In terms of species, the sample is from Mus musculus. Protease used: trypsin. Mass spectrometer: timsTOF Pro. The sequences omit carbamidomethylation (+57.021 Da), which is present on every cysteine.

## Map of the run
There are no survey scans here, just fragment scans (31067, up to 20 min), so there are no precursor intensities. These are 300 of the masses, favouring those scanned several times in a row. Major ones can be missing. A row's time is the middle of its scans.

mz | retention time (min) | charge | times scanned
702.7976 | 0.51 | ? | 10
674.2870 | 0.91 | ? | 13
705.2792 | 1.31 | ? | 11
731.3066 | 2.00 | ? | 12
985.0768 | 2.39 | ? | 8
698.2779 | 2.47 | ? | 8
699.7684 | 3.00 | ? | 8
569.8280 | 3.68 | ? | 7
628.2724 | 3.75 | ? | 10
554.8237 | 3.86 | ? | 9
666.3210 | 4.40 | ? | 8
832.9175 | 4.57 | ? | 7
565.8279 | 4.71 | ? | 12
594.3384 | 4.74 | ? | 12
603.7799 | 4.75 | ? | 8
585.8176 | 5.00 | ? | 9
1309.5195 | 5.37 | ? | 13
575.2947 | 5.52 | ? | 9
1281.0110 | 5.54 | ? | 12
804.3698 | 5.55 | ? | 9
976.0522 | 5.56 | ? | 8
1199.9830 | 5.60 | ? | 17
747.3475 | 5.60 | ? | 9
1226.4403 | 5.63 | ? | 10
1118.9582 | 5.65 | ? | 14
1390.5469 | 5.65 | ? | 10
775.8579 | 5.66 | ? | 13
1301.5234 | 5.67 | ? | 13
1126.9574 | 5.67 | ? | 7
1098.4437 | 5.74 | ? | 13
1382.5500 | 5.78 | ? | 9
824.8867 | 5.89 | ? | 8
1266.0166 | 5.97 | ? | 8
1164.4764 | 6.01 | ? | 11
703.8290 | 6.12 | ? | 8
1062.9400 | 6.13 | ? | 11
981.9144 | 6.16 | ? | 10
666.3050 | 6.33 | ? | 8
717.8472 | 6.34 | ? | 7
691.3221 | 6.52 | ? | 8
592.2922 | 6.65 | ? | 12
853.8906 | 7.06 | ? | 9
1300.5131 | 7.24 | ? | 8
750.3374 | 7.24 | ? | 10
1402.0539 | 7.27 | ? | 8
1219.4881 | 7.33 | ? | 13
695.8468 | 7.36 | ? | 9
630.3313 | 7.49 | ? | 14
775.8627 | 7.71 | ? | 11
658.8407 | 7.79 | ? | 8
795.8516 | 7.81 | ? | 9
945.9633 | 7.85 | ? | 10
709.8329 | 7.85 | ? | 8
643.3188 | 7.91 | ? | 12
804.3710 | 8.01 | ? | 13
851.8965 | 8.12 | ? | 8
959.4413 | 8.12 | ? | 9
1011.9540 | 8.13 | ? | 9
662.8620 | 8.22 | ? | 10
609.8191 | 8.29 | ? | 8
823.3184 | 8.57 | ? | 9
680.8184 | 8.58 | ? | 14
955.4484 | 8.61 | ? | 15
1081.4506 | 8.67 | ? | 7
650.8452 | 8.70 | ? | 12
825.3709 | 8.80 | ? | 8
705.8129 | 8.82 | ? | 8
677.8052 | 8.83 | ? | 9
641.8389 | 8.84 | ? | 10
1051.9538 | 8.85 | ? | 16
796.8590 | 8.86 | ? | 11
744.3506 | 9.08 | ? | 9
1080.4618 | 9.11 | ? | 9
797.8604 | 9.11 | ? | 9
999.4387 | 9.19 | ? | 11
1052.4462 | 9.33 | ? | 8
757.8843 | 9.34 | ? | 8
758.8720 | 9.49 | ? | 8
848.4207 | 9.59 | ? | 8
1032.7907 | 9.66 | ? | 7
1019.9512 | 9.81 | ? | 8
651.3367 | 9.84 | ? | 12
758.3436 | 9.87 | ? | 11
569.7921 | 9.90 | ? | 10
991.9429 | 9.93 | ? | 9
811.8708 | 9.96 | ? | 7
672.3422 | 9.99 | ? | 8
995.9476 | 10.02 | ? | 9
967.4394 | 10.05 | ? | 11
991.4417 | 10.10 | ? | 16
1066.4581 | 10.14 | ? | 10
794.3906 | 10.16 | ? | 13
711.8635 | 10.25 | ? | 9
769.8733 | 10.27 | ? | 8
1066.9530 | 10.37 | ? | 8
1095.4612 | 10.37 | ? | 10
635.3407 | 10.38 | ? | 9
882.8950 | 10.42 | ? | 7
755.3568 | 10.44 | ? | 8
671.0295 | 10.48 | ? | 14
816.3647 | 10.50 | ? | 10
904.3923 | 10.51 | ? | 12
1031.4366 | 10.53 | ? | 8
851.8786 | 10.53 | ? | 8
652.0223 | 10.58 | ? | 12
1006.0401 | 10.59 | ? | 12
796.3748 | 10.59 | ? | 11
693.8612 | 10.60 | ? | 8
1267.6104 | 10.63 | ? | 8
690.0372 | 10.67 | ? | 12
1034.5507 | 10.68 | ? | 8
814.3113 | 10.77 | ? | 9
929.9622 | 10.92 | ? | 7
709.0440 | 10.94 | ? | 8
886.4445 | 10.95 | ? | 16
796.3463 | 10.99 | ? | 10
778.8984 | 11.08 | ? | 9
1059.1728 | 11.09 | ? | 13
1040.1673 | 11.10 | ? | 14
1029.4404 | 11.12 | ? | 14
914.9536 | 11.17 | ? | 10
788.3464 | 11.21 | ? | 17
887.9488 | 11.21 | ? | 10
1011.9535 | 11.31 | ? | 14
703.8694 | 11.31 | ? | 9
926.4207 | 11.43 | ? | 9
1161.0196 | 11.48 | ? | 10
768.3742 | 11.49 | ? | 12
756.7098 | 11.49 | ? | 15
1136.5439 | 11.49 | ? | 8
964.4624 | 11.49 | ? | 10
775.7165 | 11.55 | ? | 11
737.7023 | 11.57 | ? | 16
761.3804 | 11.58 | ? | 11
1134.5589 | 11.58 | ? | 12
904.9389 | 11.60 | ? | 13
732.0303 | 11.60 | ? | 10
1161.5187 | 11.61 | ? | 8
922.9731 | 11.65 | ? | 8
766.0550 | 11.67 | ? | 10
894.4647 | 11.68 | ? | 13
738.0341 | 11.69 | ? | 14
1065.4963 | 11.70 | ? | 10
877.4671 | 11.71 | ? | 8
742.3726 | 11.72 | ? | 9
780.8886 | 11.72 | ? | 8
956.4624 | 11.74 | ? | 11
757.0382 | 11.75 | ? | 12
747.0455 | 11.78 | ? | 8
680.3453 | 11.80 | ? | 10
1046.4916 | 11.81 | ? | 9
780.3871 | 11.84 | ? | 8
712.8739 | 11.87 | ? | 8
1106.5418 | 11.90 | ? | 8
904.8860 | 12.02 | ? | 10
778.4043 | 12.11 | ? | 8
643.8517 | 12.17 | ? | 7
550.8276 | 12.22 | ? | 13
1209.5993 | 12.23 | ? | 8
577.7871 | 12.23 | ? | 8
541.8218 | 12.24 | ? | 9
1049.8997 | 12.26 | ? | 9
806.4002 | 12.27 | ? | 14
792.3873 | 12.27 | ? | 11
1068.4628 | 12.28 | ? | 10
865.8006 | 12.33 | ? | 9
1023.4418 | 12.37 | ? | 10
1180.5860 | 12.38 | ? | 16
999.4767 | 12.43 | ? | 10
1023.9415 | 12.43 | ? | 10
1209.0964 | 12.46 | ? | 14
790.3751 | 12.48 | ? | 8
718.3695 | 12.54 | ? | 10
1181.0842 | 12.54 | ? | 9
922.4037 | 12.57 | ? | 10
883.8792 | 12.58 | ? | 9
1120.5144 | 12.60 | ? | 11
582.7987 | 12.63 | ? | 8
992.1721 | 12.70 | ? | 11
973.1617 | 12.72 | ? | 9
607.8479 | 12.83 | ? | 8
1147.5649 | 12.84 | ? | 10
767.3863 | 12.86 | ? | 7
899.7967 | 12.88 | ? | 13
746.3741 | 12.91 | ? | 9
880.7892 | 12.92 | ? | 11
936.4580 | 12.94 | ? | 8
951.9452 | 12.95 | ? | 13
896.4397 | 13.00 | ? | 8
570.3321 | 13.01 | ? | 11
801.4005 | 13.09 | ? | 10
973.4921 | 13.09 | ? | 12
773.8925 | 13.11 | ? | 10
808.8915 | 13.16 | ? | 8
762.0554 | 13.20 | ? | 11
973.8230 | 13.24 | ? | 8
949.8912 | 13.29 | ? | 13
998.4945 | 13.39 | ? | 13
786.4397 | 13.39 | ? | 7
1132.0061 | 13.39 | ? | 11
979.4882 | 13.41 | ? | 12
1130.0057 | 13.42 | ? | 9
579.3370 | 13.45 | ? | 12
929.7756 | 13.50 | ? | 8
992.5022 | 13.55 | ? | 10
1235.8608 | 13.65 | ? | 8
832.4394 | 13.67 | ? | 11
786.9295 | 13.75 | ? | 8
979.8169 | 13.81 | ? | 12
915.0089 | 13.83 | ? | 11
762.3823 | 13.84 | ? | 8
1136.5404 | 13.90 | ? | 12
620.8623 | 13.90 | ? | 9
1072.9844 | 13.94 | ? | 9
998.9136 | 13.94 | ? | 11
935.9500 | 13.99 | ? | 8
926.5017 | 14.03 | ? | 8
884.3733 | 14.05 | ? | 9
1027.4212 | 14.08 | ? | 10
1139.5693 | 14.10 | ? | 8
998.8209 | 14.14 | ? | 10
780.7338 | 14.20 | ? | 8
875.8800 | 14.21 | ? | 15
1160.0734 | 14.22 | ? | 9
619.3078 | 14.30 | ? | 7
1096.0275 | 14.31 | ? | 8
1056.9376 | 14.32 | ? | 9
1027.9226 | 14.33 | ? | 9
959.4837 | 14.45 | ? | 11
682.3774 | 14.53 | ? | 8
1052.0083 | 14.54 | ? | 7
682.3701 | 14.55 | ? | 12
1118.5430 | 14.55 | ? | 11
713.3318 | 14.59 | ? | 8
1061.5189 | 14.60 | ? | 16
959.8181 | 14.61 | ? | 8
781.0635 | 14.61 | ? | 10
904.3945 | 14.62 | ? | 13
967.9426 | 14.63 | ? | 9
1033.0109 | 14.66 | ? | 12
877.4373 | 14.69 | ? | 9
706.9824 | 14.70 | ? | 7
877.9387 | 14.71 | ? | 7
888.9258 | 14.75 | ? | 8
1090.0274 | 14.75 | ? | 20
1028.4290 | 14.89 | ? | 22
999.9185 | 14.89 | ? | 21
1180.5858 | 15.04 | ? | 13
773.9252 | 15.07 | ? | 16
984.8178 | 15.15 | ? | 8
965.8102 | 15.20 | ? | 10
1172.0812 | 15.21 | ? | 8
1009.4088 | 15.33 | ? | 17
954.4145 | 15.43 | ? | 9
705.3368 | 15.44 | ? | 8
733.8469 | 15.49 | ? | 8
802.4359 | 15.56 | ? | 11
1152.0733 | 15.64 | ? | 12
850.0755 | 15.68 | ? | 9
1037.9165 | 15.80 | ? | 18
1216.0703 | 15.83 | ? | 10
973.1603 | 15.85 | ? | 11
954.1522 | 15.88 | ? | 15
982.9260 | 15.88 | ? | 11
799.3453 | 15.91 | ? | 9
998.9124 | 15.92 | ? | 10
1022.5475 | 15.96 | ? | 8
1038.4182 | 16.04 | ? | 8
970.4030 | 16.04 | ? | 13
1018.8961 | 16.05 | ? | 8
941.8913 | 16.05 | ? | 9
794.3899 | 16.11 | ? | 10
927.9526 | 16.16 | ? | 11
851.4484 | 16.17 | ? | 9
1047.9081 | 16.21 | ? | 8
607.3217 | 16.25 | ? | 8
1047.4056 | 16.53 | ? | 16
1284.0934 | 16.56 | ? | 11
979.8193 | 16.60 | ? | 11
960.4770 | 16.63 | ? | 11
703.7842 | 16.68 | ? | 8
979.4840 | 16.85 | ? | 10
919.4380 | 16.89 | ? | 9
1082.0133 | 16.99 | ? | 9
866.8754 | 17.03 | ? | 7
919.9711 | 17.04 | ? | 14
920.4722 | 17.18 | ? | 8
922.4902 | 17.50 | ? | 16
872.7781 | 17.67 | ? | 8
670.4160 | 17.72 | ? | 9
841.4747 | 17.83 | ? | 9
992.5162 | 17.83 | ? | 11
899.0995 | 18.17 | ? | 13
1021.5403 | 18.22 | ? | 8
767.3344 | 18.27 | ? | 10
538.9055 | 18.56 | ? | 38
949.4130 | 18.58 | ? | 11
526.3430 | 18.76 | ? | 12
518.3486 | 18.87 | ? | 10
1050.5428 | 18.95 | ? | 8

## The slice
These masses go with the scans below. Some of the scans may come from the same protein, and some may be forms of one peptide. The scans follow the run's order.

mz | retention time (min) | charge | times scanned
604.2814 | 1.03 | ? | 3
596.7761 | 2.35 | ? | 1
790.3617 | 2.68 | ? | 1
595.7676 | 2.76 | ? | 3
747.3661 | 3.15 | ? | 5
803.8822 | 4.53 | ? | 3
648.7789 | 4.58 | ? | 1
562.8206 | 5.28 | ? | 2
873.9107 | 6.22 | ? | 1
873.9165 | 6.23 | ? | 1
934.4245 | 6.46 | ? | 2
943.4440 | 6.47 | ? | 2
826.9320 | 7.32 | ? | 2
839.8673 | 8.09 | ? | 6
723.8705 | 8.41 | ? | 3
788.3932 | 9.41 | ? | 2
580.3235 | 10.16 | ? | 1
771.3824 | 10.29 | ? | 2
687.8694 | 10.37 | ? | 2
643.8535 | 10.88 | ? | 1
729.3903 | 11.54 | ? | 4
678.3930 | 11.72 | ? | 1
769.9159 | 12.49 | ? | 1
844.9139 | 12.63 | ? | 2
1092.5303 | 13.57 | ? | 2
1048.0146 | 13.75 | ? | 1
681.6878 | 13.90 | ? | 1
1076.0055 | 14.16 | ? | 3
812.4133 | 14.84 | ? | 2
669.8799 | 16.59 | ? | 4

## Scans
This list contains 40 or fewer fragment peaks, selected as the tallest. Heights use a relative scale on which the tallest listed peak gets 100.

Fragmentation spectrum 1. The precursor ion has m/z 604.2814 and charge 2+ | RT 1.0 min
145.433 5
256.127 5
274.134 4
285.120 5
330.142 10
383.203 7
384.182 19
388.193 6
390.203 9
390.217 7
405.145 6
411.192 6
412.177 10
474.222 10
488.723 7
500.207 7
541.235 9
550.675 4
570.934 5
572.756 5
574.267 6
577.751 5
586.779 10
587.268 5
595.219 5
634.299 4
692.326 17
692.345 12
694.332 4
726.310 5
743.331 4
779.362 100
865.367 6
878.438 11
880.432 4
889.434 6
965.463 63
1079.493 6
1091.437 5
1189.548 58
Interpretation: QNSVSSNTSQR
Chance of being right: 99%
Protein: Target of Myb1 membrane trafficking protein (Tom1, O88746)
Assigned peaks:
330.142: b3
390.203: y3
411.192: b4-18
412.177: b4-17
474.222: y4-17
692.326: y6
779.362: y7
878.438: y8
965.463: y9
1079.493: y10

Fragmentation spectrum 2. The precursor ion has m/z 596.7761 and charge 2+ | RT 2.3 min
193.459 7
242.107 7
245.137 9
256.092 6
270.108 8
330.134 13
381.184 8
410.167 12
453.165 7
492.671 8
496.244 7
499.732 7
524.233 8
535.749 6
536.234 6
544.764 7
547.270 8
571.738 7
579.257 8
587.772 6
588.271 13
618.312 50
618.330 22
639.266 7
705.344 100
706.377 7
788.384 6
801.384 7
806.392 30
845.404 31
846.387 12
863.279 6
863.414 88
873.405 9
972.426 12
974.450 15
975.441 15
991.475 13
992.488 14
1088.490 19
Interpretation: NSQGTSAEGSVR
Chance of being right: 90%
Protein: Golgin subfamily A member 3 (Golga3, P55937)
Assigned peaks:
330.134: b3
496.244: y10^2
547.270: y5
587.772: precursor-18^2
588.271: precursor-17^2
618.312: y6
705.344: y7
788.384: y8-18
806.392: y8
845.404: y9-18
846.387: y9-17
863.414: y9
974.450: y10-17
991.475: y10

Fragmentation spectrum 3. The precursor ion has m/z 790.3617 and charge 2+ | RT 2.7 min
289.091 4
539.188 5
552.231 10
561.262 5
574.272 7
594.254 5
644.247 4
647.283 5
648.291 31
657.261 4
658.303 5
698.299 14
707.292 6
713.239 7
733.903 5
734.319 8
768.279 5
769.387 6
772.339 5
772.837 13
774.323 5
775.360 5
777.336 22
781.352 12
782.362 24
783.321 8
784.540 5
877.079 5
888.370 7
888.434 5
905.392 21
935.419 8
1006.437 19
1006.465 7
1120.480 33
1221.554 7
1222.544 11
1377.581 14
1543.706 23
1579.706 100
Interpretation: LASSTNTQESQEER
Chance of being right: 99%
Protein: Spermatogenesis associated 31 subfamily D, member 1B (Spata31d1b, E9QA57)
Assigned peaks:
552.231: y9-17^2
561.262: y4
648.291: y5
658.303: b7-17
698.299: y12^2
777.336: y6
781.352: precursor-18^2
888.370: y7-17
905.392: y7
1006.437: y8
1120.480: y9
1377.581: y12-18
1579.706: precursor

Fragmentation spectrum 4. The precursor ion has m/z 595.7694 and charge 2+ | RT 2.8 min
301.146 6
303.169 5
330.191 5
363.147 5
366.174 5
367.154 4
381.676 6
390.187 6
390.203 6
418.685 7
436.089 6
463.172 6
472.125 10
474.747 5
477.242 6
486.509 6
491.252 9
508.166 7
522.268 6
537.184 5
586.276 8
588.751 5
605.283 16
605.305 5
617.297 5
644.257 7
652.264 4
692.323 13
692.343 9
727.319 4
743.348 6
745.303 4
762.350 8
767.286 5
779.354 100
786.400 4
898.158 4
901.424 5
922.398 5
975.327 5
Compared with scan 1, the neutral mass is about 17.02 Da lighter. Recurring here: that scan's y3, y6 and y7.
Interpretation: [Gln->pyro-Glu]-QNSVSSNTSQR
Chance of being right: 99%
Protein: Target of Myb1 membrane trafficking protein (Tom1, O88746)
Assigned peaks:
301.146: int(NSV)
303.169: y2
381.676: y7-17^2
390.187: y7^2
390.203: y3
491.252: y4
605.305: y5
692.323: y6
779.354: y7

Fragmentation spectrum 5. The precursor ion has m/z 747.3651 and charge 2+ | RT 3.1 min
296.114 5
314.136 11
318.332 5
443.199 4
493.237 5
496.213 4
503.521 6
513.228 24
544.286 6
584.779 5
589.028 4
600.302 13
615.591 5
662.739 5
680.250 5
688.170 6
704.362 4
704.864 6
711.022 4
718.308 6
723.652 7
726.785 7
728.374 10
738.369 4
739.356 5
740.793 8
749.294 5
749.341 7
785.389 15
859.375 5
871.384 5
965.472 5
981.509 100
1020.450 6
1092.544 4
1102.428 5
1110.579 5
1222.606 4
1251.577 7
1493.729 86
Interpretation: SPEAQPVGQGGNQPK
Chance of being right: 90%
Protein: WD repeat-containing protein 62 (Wdr62, Q3U3T8)
Assigned peaks:
314.136: b3
496.213: b5-17
513.228: b5
600.302: y6
728.374: y7
738.369: precursor-18^2
749.341: b8-17
785.389: y8
981.509: y10
1092.544: y11-17
1493.729: precursor

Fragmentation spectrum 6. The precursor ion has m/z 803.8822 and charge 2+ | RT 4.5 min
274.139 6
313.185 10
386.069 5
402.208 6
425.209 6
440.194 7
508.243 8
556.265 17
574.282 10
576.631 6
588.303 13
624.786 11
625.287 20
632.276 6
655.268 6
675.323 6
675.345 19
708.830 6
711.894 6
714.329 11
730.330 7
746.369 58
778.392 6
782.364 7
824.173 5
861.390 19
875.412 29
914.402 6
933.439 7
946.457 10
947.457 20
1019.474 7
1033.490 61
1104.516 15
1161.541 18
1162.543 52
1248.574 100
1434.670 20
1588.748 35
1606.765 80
Interpretation: TASVSGASAEASGEQVR
Chance of being right: 99%
Protein: Centrosomal protein of 170 kDa protein B (Cep170b, Q80U49)
Assigned peaks:
274.139: int(SVS)
508.243: y10-18^2
556.265: b7-18
574.282: b7
588.303: y5
624.786: y13^2
675.345: y6
708.830: y15-18^2
714.329: b9-18
746.369: y7
861.390: b10
875.412: y8
914.402: b11-18
946.457: y9
1019.474: b12
1033.490: y10
1104.516: y11
1161.541: y12
1248.574: y13
1434.670: y15
1606.765: precursor

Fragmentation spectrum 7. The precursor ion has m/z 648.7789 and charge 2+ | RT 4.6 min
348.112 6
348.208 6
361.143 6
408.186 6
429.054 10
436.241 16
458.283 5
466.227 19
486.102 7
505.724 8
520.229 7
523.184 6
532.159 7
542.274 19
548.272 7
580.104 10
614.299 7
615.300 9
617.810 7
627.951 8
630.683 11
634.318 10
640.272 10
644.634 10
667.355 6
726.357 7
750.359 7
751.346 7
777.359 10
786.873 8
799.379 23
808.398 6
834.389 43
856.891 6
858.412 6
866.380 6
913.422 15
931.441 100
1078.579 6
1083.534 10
Interpretation: DSYPGGSIDSGNK
Chance of being right: 90%
Protein: Disintegrin and metalloproteinase domain-containing protein 2 (Adam2, Q60718)
Assigned peaks:
348.112: b3-18
466.227: y10^2
520.229: y5
615.300: y6-18
640.272: precursor-17^2
777.359: y8
834.389: y9
913.422: y10-18
931.441: y10

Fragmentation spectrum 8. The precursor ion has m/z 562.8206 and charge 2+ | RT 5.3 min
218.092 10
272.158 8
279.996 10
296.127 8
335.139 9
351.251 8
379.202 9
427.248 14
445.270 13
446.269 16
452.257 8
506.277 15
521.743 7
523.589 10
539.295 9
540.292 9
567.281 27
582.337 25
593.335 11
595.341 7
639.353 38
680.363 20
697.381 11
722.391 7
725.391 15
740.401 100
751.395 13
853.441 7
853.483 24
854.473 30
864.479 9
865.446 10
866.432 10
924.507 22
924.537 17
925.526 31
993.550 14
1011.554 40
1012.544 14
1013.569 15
Interpretation: ISALTGHLANK
Chance of being right: 99%
Protein: Ankycorbin (Rai14, Q9EP71)
Assigned peaks:
272.158: b3
427.248: y8^2
445.270: y4
506.277: y10^2
582.337: y5
639.353: y6
680.363: b7
722.391: y7-18
740.401: y7
853.483: y8
864.479: b9
924.537: y9
993.550: y10-18
1011.554: y10

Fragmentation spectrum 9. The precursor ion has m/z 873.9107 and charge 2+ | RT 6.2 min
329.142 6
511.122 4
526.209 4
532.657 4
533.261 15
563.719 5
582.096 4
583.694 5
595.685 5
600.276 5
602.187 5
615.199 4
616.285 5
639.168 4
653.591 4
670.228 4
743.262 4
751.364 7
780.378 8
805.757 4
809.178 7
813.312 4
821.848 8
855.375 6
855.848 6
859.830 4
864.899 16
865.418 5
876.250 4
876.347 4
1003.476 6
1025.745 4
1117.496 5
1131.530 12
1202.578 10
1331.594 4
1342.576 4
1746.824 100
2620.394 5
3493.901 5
Interpretation: TSNLEAQENQVSEAAR
Chance of being right: 90%
Protein: Predicted gene 10220 (Gm10220, K7N660)
Assigned peaks:
329.142: int(EAQ)
533.261: y5
616.285: b6
855.375: b8-18
864.899: precursor-18^2
865.418: precursor-17^2
1003.476: y9
1131.530: y10
1202.578: y11
1331.594: y12

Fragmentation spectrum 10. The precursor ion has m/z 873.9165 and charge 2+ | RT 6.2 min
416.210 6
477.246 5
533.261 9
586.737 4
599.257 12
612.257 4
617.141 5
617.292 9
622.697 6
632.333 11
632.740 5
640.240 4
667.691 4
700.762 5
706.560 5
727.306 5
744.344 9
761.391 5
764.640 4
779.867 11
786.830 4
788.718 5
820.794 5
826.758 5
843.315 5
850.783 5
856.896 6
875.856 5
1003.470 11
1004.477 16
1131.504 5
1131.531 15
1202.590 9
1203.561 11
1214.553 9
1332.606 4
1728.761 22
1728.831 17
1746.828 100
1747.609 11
The same precursor as scan 9 and at about the same time. The peaks in common include that scan's y5, y9 and y10.
Interpretation: TSNLEAQENQVSEAAR
Chance of being right: 90%
Protein: Predicted gene 10220 (Gm10220, K7N660)
Assigned peaks:
416.210: b4
533.261: y5
599.257: b6-17
632.333: y6
744.344: b7
779.867: y14^2
1003.470: y9
1131.531: y10
1214.553: b11

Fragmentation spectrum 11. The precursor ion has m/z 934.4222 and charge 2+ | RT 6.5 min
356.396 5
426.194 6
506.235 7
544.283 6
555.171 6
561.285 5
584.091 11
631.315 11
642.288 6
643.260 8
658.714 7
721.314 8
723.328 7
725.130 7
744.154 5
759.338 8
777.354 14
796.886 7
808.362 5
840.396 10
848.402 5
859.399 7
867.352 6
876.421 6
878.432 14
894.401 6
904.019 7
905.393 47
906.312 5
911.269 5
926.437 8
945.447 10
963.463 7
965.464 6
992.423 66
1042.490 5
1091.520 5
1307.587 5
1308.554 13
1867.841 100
Interpretation: SSTSVVSEVSPSSETDNR
Chance of being right: 90%
Protein: Golgin subfamily A member 3 (Golga3, P55937)
Assigned peaks:
561.285: b6
721.314: y6
759.338: b8-18
777.354: b8
796.886: y15^2
876.421: b9
905.393: y8
945.447: b10-18
963.463: b10
992.423: y9
1042.490: b11-18
1307.587: y12
1867.841: precursor

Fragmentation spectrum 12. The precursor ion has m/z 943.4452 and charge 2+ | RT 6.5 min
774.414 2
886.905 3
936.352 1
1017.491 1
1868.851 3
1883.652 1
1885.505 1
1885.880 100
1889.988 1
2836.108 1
Interpretation: LPDQQDTAQDASVEVNR
Chance of being right: 60%
Protein: Golgin subfamily A member 3 (Golga3, P55937), if the peptide is right
Assigned peaks:
774.414: y7
886.905: y16^2
1017.491: y9
1885.880: precursor

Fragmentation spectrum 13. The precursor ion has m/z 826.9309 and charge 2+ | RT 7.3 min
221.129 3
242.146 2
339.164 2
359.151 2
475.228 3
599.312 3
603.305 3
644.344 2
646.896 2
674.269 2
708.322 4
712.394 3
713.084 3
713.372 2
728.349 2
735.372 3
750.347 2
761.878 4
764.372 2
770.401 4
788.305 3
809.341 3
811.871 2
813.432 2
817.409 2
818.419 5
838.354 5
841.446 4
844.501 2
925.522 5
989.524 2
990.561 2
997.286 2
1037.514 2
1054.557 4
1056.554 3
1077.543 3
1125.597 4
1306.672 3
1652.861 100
Interpretation: LQASQAEITSLQHAR
Chance of being right: 90%
Protein: Golgin subfamily A member 3 (Golga3, P55937)
Assigned peaks:
242.146: b2
599.312: b6
728.349: b7
761.878: y14-17^2
770.401: y14^2
818.419: precursor-17^2
841.446: b8
925.522: y8
1054.557: y9
1125.597: y10
1652.861: precursor

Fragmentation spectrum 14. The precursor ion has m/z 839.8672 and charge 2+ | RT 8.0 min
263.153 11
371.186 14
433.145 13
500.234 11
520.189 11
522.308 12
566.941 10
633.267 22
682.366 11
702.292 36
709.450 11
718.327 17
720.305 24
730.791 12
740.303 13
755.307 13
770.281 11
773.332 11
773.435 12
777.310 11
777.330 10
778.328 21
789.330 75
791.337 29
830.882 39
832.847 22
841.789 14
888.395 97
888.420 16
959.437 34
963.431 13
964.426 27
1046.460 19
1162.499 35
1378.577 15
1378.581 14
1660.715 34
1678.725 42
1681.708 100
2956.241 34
Interpretation: SLTSEDSAVYYCAGR
Chance of being right: 90%
Protein: IgG1 heavy chain VDJ region (X5J4H7)
Assigned peaks:
371.186: b4-18
500.234: b5-18
633.267: b6
702.292: b7-18
720.305: b7
730.791: y13-18^2
773.332: b8-18
789.330: y6
791.337: b8
888.395: y7
959.437: y8
1046.460: y9
1678.725: precursor

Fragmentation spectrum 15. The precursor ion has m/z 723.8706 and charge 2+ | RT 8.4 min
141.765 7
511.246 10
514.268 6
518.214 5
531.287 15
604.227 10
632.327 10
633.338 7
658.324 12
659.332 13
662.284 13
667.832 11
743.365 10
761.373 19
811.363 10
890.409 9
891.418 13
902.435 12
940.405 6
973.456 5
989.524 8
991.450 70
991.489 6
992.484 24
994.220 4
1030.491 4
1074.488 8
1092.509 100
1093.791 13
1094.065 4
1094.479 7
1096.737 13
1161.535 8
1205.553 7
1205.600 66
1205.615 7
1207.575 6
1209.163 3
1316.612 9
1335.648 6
Interpretation: IQLTTEETNELR
Chance of being right: 99%
Protein: Predicted gene 10220 (Gm10220, K7N660)
Assigned peaks:
514.268: y4-17
531.287: y4
632.327: y5
658.324: y11-18^2
743.365: y6-18
761.373: y6
890.409: y7
973.456: y8-18
991.450: y8
1030.491: b9
1074.488: y9-18
1092.509: y9
1205.600: y10
1316.612: y11-17

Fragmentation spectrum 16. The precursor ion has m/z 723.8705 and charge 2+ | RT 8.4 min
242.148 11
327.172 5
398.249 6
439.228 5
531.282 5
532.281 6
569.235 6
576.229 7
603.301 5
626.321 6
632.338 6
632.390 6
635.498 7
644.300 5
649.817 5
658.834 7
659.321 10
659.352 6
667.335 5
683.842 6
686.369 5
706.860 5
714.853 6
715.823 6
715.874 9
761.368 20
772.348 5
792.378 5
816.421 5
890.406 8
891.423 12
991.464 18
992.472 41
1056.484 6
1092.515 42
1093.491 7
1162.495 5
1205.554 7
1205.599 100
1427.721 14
Same precursor as scan 15 and at about the same time. Shared peaks include scan 15's y4, y5, y6, y7, y8, y9 and y10.
Interpretation: IQLTTEETNELR
Chance of being right: 99%
Protein: Predicted gene 10220 (Gm10220, K7N660)
Assigned peaks:
242.148: b2
531.282: y4
603.301: y10^2
632.338: y5
667.335: y11^2
686.369: b6
761.368: y6
890.406: y7
991.464: y8
1092.515: y9
1205.599: y10

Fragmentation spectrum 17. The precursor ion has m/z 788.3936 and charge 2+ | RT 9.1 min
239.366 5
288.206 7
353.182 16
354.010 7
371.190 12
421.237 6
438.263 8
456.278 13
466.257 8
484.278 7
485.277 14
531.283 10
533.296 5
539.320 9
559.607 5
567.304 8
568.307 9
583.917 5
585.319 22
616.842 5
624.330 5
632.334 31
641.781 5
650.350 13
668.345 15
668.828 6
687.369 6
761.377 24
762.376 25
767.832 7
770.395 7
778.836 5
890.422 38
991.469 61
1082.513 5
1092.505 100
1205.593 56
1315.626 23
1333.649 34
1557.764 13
Compared with scan 15, this peptide measures about 129.05 Da heavier. The peaks in common include that scan's y4, y5, y6, y7, y8, y9 and y10.
Interpretation: EIQLTTEETNELR
Chance of being right: 99%
Protein: a variant or close relative of Predicted gene 10220 (Gm10220, K7N660)
Assigned peaks:
288.206: y2
353.182: b3-18
371.190: b3
456.278: a4
466.257: b4-18
484.278: b4
531.283: y4
567.304: b5-18
568.307: b5-17
585.319: b5
632.334: y5
761.377: y6
890.422: y7
991.469: y8
1092.505: y9
1205.593: y10
1315.626: y11-18
1333.649: y11

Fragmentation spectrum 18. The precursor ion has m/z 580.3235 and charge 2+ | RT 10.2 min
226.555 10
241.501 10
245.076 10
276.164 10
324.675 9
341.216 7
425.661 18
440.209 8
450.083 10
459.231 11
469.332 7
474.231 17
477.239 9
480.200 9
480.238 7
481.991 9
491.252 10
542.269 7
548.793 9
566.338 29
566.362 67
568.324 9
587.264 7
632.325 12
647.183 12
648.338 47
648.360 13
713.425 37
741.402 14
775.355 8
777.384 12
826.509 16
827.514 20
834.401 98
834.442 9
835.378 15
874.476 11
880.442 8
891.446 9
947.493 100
Interpretation: LVLGEPQFTR
Chance of being right: 99%
Protein: Dynein regulatory complex protein 10 (Iqcd, Q9D3V1)
Assigned peaks:
276.164: y2
324.675: y5^2
474.231: int(PQFT)
648.338: y5
777.384: y6
834.401: y7
947.493: y8

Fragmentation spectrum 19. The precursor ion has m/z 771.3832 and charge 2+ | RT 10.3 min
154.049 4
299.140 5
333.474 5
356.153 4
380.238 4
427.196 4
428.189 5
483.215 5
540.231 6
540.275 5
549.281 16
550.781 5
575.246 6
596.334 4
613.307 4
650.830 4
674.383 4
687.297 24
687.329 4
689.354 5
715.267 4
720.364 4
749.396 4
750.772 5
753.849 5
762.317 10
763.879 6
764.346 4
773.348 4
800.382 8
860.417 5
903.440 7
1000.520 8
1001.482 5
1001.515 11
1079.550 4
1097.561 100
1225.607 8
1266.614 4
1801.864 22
Interpretation: SATGQPVTIFYSDR
Chance of being right: 90%
Protein: Hyaluronidase-5 (Hyal5, Q812F3)
Assigned peaks:
299.140: b4-18
427.196: b5-18
540.231: y4
540.275: y9-18^2
549.281: y9^2
613.307: y10^2
687.297: y5
800.382: y6
1000.520: y8
1079.550: y9-18
1097.561: y9
1225.607: y10

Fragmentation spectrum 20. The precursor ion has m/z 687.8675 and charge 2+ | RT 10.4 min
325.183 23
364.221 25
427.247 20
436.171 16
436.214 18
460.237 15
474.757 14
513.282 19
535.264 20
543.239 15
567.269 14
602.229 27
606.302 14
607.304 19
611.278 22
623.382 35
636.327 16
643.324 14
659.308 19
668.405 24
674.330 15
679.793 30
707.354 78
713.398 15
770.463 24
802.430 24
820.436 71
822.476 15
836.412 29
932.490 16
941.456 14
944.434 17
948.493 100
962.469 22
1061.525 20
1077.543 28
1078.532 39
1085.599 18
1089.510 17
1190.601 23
Interpretation: ALLEQLTASEATK
Chance of being right: 99%
Protein: Uncharacterized protein (Ccdc192, Q9DAG0)
Assigned peaks:
427.247: b4
474.757: y9^2
535.264: y5
606.302: y6
668.405: b6
707.354: y7
802.430: y8-18
820.436: y8
822.476: b8-18
948.493: y9
1077.543: y10
1190.601: y11

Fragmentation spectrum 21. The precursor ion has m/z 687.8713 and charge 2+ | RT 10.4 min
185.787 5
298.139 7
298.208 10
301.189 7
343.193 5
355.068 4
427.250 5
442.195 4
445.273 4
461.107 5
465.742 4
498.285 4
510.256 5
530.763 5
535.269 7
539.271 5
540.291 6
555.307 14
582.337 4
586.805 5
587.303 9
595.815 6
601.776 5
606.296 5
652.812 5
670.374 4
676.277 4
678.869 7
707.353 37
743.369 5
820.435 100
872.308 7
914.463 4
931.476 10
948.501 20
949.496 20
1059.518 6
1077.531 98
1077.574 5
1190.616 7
The same precursor as scan 20 and at about the same time. Shared peaks include scan 20's b4, y5, y6, y7, y8, y9, y10 and y11.
Interpretation: ALLEQLTASEATK
Chance of being right: 99%
Protein: Uncharacterized protein (Ccdc192, Q9DAG0)
Assigned peaks:
298.208: b3
301.189: y3-18
343.193: int(QLT)
427.250: b4
465.742: y9-18^2
530.763: y10-17^2
535.269: y5
539.271: y10^2
555.307: b5
586.805: y11-18^2
587.303: y11-17^2
595.815: y11^2
606.296: y6
678.869: precursor-18^2
707.353: y7
820.435: y8
931.476: y9-17
948.501: y9
949.496: y9 iso1
1059.518: y10-18
1077.531: y10
1190.616: y11

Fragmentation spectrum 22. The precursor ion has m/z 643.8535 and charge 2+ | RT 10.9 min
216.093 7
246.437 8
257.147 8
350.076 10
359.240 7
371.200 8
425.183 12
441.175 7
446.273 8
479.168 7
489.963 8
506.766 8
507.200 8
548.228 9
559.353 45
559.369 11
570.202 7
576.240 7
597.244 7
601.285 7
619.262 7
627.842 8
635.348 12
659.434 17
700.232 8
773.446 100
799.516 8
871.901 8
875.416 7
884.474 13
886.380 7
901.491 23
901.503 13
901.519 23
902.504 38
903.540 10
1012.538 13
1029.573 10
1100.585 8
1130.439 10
Interpretation: GLSQQDVISALR
Chance of being right: 99%
Protein: Tyrosine-protein phosphatase non-receptor type 13 (Ptpn13, Q64512)
Assigned peaks:
359.240: y3
446.273: y4
506.766: y9-17^2
559.353: y5
635.348: precursor-17^2
773.446: y7
884.474: y8-17
901.503: y8
1012.538: y9-17
1029.573: y9

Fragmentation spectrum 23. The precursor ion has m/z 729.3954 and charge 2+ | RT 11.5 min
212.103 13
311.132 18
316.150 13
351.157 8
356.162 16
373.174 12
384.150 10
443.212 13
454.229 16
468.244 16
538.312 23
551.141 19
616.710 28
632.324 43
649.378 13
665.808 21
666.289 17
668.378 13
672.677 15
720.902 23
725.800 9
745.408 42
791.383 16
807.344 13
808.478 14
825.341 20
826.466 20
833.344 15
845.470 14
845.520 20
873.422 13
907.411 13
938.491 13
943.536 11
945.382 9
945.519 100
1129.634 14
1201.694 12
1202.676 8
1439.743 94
Interpretation: QEAAITVLELNEK
Chance of being right: 90%
Protein: Uncharacterized protein (Ccdc192, Q9DAG0)
Assigned peaks:
311.132: b3-18
373.174: y3-17
632.324: y5
745.408: y6
826.466: b8
945.519: y8
1129.634: y10

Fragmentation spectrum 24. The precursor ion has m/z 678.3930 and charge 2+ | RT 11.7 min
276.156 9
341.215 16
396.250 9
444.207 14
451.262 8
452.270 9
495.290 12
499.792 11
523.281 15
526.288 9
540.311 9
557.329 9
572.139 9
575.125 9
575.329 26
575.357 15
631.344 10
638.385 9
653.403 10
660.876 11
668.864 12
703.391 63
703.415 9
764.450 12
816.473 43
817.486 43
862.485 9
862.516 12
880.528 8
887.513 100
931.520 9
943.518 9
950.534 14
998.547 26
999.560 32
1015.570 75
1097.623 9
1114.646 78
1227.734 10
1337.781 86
Interpretation: QLVQALQVSLEK
Chance of being right: 99%
Protein: Golgin subfamily A member 3 (Golga3, P55937)
Assigned peaks:
276.156: y2
341.215: b3
451.262: b4-18
523.281: b5-17
540.311: b5
557.329: y5-18
575.329: y5
653.403: b6
703.391: y6
816.473: y7
862.516: b8-18
880.528: b8
887.513: y8
950.534: b9-17
998.547: y9-17
1015.570: y9
1097.623: y10-17
1114.646: y10
1227.734: y11

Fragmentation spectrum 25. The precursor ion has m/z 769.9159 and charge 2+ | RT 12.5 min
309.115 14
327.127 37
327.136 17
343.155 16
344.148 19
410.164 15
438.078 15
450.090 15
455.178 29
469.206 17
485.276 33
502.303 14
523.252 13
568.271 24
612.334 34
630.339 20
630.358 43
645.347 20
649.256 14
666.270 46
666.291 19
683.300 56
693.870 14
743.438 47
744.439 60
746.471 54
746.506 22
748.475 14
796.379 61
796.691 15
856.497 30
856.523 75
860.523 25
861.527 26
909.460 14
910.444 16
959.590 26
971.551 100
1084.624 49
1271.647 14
Interpretation: [Gln->pyro-Glu]-QSQQLDLLQQQVK
Chance of being right: 90%
Protein: Ankycorbin (Rai14, Q9EP71)
Assigned peaks:
309.115: b3-18
327.127: b3
485.276: y4-17
502.303: y4
568.271: b5
630.358: y5
666.270: b6-17
683.300: b6
743.438: y6
796.379: b7
856.523: y7
909.460: b8
971.551: y8
1084.624: y9

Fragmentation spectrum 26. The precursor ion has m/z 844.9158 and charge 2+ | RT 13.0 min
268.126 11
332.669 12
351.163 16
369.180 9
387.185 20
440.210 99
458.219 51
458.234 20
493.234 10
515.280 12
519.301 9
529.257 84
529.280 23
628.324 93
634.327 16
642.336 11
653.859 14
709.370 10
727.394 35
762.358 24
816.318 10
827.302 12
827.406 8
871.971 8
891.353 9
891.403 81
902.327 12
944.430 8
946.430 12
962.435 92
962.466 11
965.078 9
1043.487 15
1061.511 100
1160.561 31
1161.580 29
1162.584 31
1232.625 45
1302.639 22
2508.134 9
Interpretation: [Acetyl]-AATTAAVVAEEDTELR
Chance of being right: 90%
Protein: T-cell activation GTPase-activating protein 1 (Tagap1, P0CAX8) (or a close relative)
Assigned peaks:
268.126: b3-18
369.180: b4-18
387.185: b4
440.210: b5-18
458.219: b5
529.257: b6
628.324: b7
727.394: b8
762.358: y6
891.403: y7
944.430: y8-18
962.435: y8
1043.487: y9-18
1061.511: y9
1160.561: y10
1302.639: y12

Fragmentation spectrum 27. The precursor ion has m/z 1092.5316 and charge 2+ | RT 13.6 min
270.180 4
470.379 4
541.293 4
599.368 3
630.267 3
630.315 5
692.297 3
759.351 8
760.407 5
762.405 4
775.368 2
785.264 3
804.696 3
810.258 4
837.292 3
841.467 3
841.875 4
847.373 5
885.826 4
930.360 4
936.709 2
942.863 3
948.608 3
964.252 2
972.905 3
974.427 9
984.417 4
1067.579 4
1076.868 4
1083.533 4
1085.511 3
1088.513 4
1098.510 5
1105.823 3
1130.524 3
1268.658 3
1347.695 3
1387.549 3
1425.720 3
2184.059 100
Interpretation: AEITSQESQISSYEEELLK
Chance of being right: 60%
Protein: Epidermal growth factor receptor substrate 15 (Eps15, P42567), if the peptide is right
Assigned peaks:
630.315: b6
759.351: b7
760.407: y6
974.427: b9
1083.533: precursor-18^2
1425.720: y12
2184.059: precursor

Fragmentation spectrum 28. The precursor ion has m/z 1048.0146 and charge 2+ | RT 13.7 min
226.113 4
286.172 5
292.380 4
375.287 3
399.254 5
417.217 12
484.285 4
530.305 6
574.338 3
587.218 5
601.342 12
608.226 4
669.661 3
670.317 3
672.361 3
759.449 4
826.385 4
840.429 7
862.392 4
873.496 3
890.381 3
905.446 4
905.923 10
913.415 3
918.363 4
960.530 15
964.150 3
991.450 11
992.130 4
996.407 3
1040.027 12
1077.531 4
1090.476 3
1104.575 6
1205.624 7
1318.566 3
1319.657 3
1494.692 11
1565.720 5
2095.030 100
Interpretation: TALMLACETGSSNTVDALIK
Chance of being right: 90%
Protein: Ankycorbin (Rai14, Q9EP71)
Assigned peaks:
286.172: b3
417.217: b4
530.305: b5
601.342: b6
759.449: y7
873.496: y8
905.446: y17^2
960.530: y9
991.450: b9
1104.575: y11
1205.624: y12
1318.566: b13-18
1494.692: y14
1565.720: y15
2095.030: precursor

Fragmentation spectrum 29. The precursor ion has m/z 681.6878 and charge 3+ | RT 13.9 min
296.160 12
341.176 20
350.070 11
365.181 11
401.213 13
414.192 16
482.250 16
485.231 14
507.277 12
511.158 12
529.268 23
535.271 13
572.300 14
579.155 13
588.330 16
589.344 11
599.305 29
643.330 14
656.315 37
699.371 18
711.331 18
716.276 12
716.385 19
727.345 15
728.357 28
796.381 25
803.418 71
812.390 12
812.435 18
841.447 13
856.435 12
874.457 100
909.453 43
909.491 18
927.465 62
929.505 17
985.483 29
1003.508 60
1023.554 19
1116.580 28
Interpretation: LEGQVEALSLEASQALQEK
Chance of being right: 90%
Protein: Golgin subfamily A member 3 (Golga3, P55937)
Assigned peaks:
414.192: int(EGQV)
588.330: y5
656.315: b6
699.371: y6-17
716.385: y6
727.345: b7
803.418: y7
856.435: y8-18
874.457: y8
909.453: b9-18
927.465: b9
985.483: y9-18
1003.508: y9
1116.580: y10

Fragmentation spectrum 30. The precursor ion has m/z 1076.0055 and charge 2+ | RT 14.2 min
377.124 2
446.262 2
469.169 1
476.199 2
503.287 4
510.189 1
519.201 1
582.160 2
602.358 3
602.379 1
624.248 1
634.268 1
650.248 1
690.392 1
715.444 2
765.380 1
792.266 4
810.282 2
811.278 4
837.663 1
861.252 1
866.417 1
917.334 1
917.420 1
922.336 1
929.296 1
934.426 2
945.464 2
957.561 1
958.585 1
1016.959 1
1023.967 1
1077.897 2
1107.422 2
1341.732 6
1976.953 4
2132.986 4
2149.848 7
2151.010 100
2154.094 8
Interpretation: SSSDVSSCPEASLEIVGSLAR
Chance of being right: 99%
Protein: a variant or close relative of Golgin subfamily A member 3 (Golga3, P55937)
Assigned peaks:
377.124: b4
476.199: b5
503.287: y5
602.358: y6
715.444: y7
810.282: b8
945.464: y18^2
957.561: y9
1023.967: y20-17^2
1107.422: b11
1341.732: y13
1976.953: y19
2151.010: precursor

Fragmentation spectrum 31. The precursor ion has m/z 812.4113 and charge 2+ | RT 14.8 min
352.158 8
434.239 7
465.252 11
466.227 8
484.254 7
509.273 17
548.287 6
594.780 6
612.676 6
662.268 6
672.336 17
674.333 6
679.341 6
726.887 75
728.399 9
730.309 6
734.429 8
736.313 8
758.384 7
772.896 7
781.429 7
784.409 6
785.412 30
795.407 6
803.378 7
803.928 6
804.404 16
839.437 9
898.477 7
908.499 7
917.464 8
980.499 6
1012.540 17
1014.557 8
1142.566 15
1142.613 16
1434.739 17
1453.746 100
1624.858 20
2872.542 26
Interpretation: GNPTLENLLYFSQK
Chance of being right: 90%
Protein: Hyaluronidase-5 (Hyal5, Q812F3)
Assigned peaks:
352.158: b4-18
465.252: b5-18
466.227: b5-17
509.273: y4
672.336: y5
726.887: y12^2
785.412: y6
839.437: b8
1012.540: y8
1434.739: y12-18

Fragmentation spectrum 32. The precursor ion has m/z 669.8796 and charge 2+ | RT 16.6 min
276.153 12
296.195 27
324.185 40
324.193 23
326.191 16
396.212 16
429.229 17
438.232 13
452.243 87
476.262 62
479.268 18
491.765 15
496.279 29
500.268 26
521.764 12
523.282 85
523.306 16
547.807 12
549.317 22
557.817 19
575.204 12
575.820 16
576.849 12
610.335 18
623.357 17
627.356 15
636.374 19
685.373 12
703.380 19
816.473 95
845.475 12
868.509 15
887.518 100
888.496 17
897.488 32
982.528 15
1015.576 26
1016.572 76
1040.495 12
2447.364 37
Against scan 24, the neutral mass is about 17.03 Da lighter. The peaks in common include that scan's y2, y6, y7, y8 and y9. Shifted by that mass: that scan's b3 to 324.193, b5 to 523.282, b6 to 636.374.
Interpretation: [Gln->pyro-Glu]-QLVQALQVSLEK
Chance of being right: 99%
Protein: Golgin subfamily A member 3 (Golga3, P55937)
Assigned peaks:
276.153: y2
296.195: a3
324.193: b3
429.229: int(VSLE)
452.243: b4
476.262: y4
523.282: b5
549.317: y10-17^2
557.817: y10^2
636.374: b6
685.373: y6-18
703.380: y6
816.473: y7
845.475: b8-18
887.518: y8
1015.576: y9

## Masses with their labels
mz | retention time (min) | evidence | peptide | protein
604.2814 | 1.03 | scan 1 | QNSVSSNTSQR | Tom1
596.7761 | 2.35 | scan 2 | NSQGTSAEGSVR | Golga3
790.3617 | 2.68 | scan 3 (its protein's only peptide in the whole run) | LASSTNTQESQEER | Spata31d1b (rests on one peptide)
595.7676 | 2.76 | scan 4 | [Gln->pyro-Glu]-QNSVSSNTSQR | Tom1
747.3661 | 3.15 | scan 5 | SPEAQPVGQGGNQPK | Wdr62
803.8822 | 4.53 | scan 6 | TASVSGASAEASGEQVR | Cep170b
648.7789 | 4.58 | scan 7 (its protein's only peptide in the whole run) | DSYPGGSIDSGNK | Adam2 (rests on one peptide)
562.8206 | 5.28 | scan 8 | ISALTGHLANK | Rai14
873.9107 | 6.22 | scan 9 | TSNLEAQENQVSEAAR | Predicted gene 10220 (K7N660)
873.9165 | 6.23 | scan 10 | TSNLEAQENQVSEAAR | Predicted gene 10220 (K7N660)
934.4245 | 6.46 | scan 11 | SSTSVVSEVSPSSETDNR | Golga3
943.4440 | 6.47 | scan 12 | LPDQQDTAQDASVEVNR (uncertain) | Golga3, if the peptide is right
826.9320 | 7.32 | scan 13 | LQASQAEITSLQHAR | Golga3
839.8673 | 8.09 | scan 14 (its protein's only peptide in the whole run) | SLTSEDSAVYYCAGR | IgG1 heavy chain VDJ region (X5J4H7) (rests on one peptide)
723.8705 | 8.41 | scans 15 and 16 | IQLTTEETNELR | Predicted gene 10220 (K7N660)
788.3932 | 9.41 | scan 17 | EIQLTTEETNELR | a variant or close relative of Predicted gene 10220 (K7N660)
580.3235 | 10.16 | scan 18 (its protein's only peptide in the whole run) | LVLGEPQFTR | Iqcd (rests on one peptide)
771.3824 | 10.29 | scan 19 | SATGQPVTIFYSDR | Hyal5
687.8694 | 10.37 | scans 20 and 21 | ALLEQLTASEATK | Ccdc192
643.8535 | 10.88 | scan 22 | GLSQQDVISALR | Ptpn13
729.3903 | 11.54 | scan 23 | QEAAITVLELNEK | Ccdc192
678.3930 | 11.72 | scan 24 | QLVQALQVSLEK | Golga3
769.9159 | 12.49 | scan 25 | [Gln->pyro-Glu]-QSQQLDLLQQQVK | Rai14
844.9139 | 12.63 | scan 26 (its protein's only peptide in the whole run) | [Acetyl]-AATTAAVVAEEDTELR | Tagap1 (or a close relative) (rests on one peptide)
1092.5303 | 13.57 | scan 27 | AEITSQESQISSYEEELLK (uncertain) | Eps15, if the peptide is right
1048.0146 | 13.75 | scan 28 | TALMLACETGSSNTVDALIK | Rai14
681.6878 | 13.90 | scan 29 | LEGQVEALSLEASQALQEK | Golga3
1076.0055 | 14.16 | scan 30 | SSSDVSSCPEASLEIVGSLAR | a variant or close relative of Golga3
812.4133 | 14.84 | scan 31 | GNPTLENLLYFSQK | Hyal5
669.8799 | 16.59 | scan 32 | [Gln->pyro-Glu]-QLVQALQVSLEK | Golga3

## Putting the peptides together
- Scans 2, 11, 13, 24, 29, 30 and 32: 6 peptides of Golgin subfamily A member 3 (Golga3, P55937) or of its close relatives. Scan 12 may belong here too.
- Scans 8, 25 and 28: 3 peptides of Ankycorbin (Rai14, Q9EP71). These scans cover residues 187-206, 750-760 and 913-925 of its 979 residues.
- Scans 9, 10, 15, 16 and 17: 3 peptides of Predicted gene 10220 (Gm10220, K7N660) or of its close relatives.
- Scans 19 and 31: 2 peptides of Hyaluronidase-5 (Hyal5, Q812F3). These scans cover residues 82-95 and 419-432 of its 526 residues.
- Scans 20, 21 and 23: 2 peptides of Uncharacterized protein (Ccdc192, Q9DAG0). These scans cover residues 85-97 and 172-184 of its 271 residues.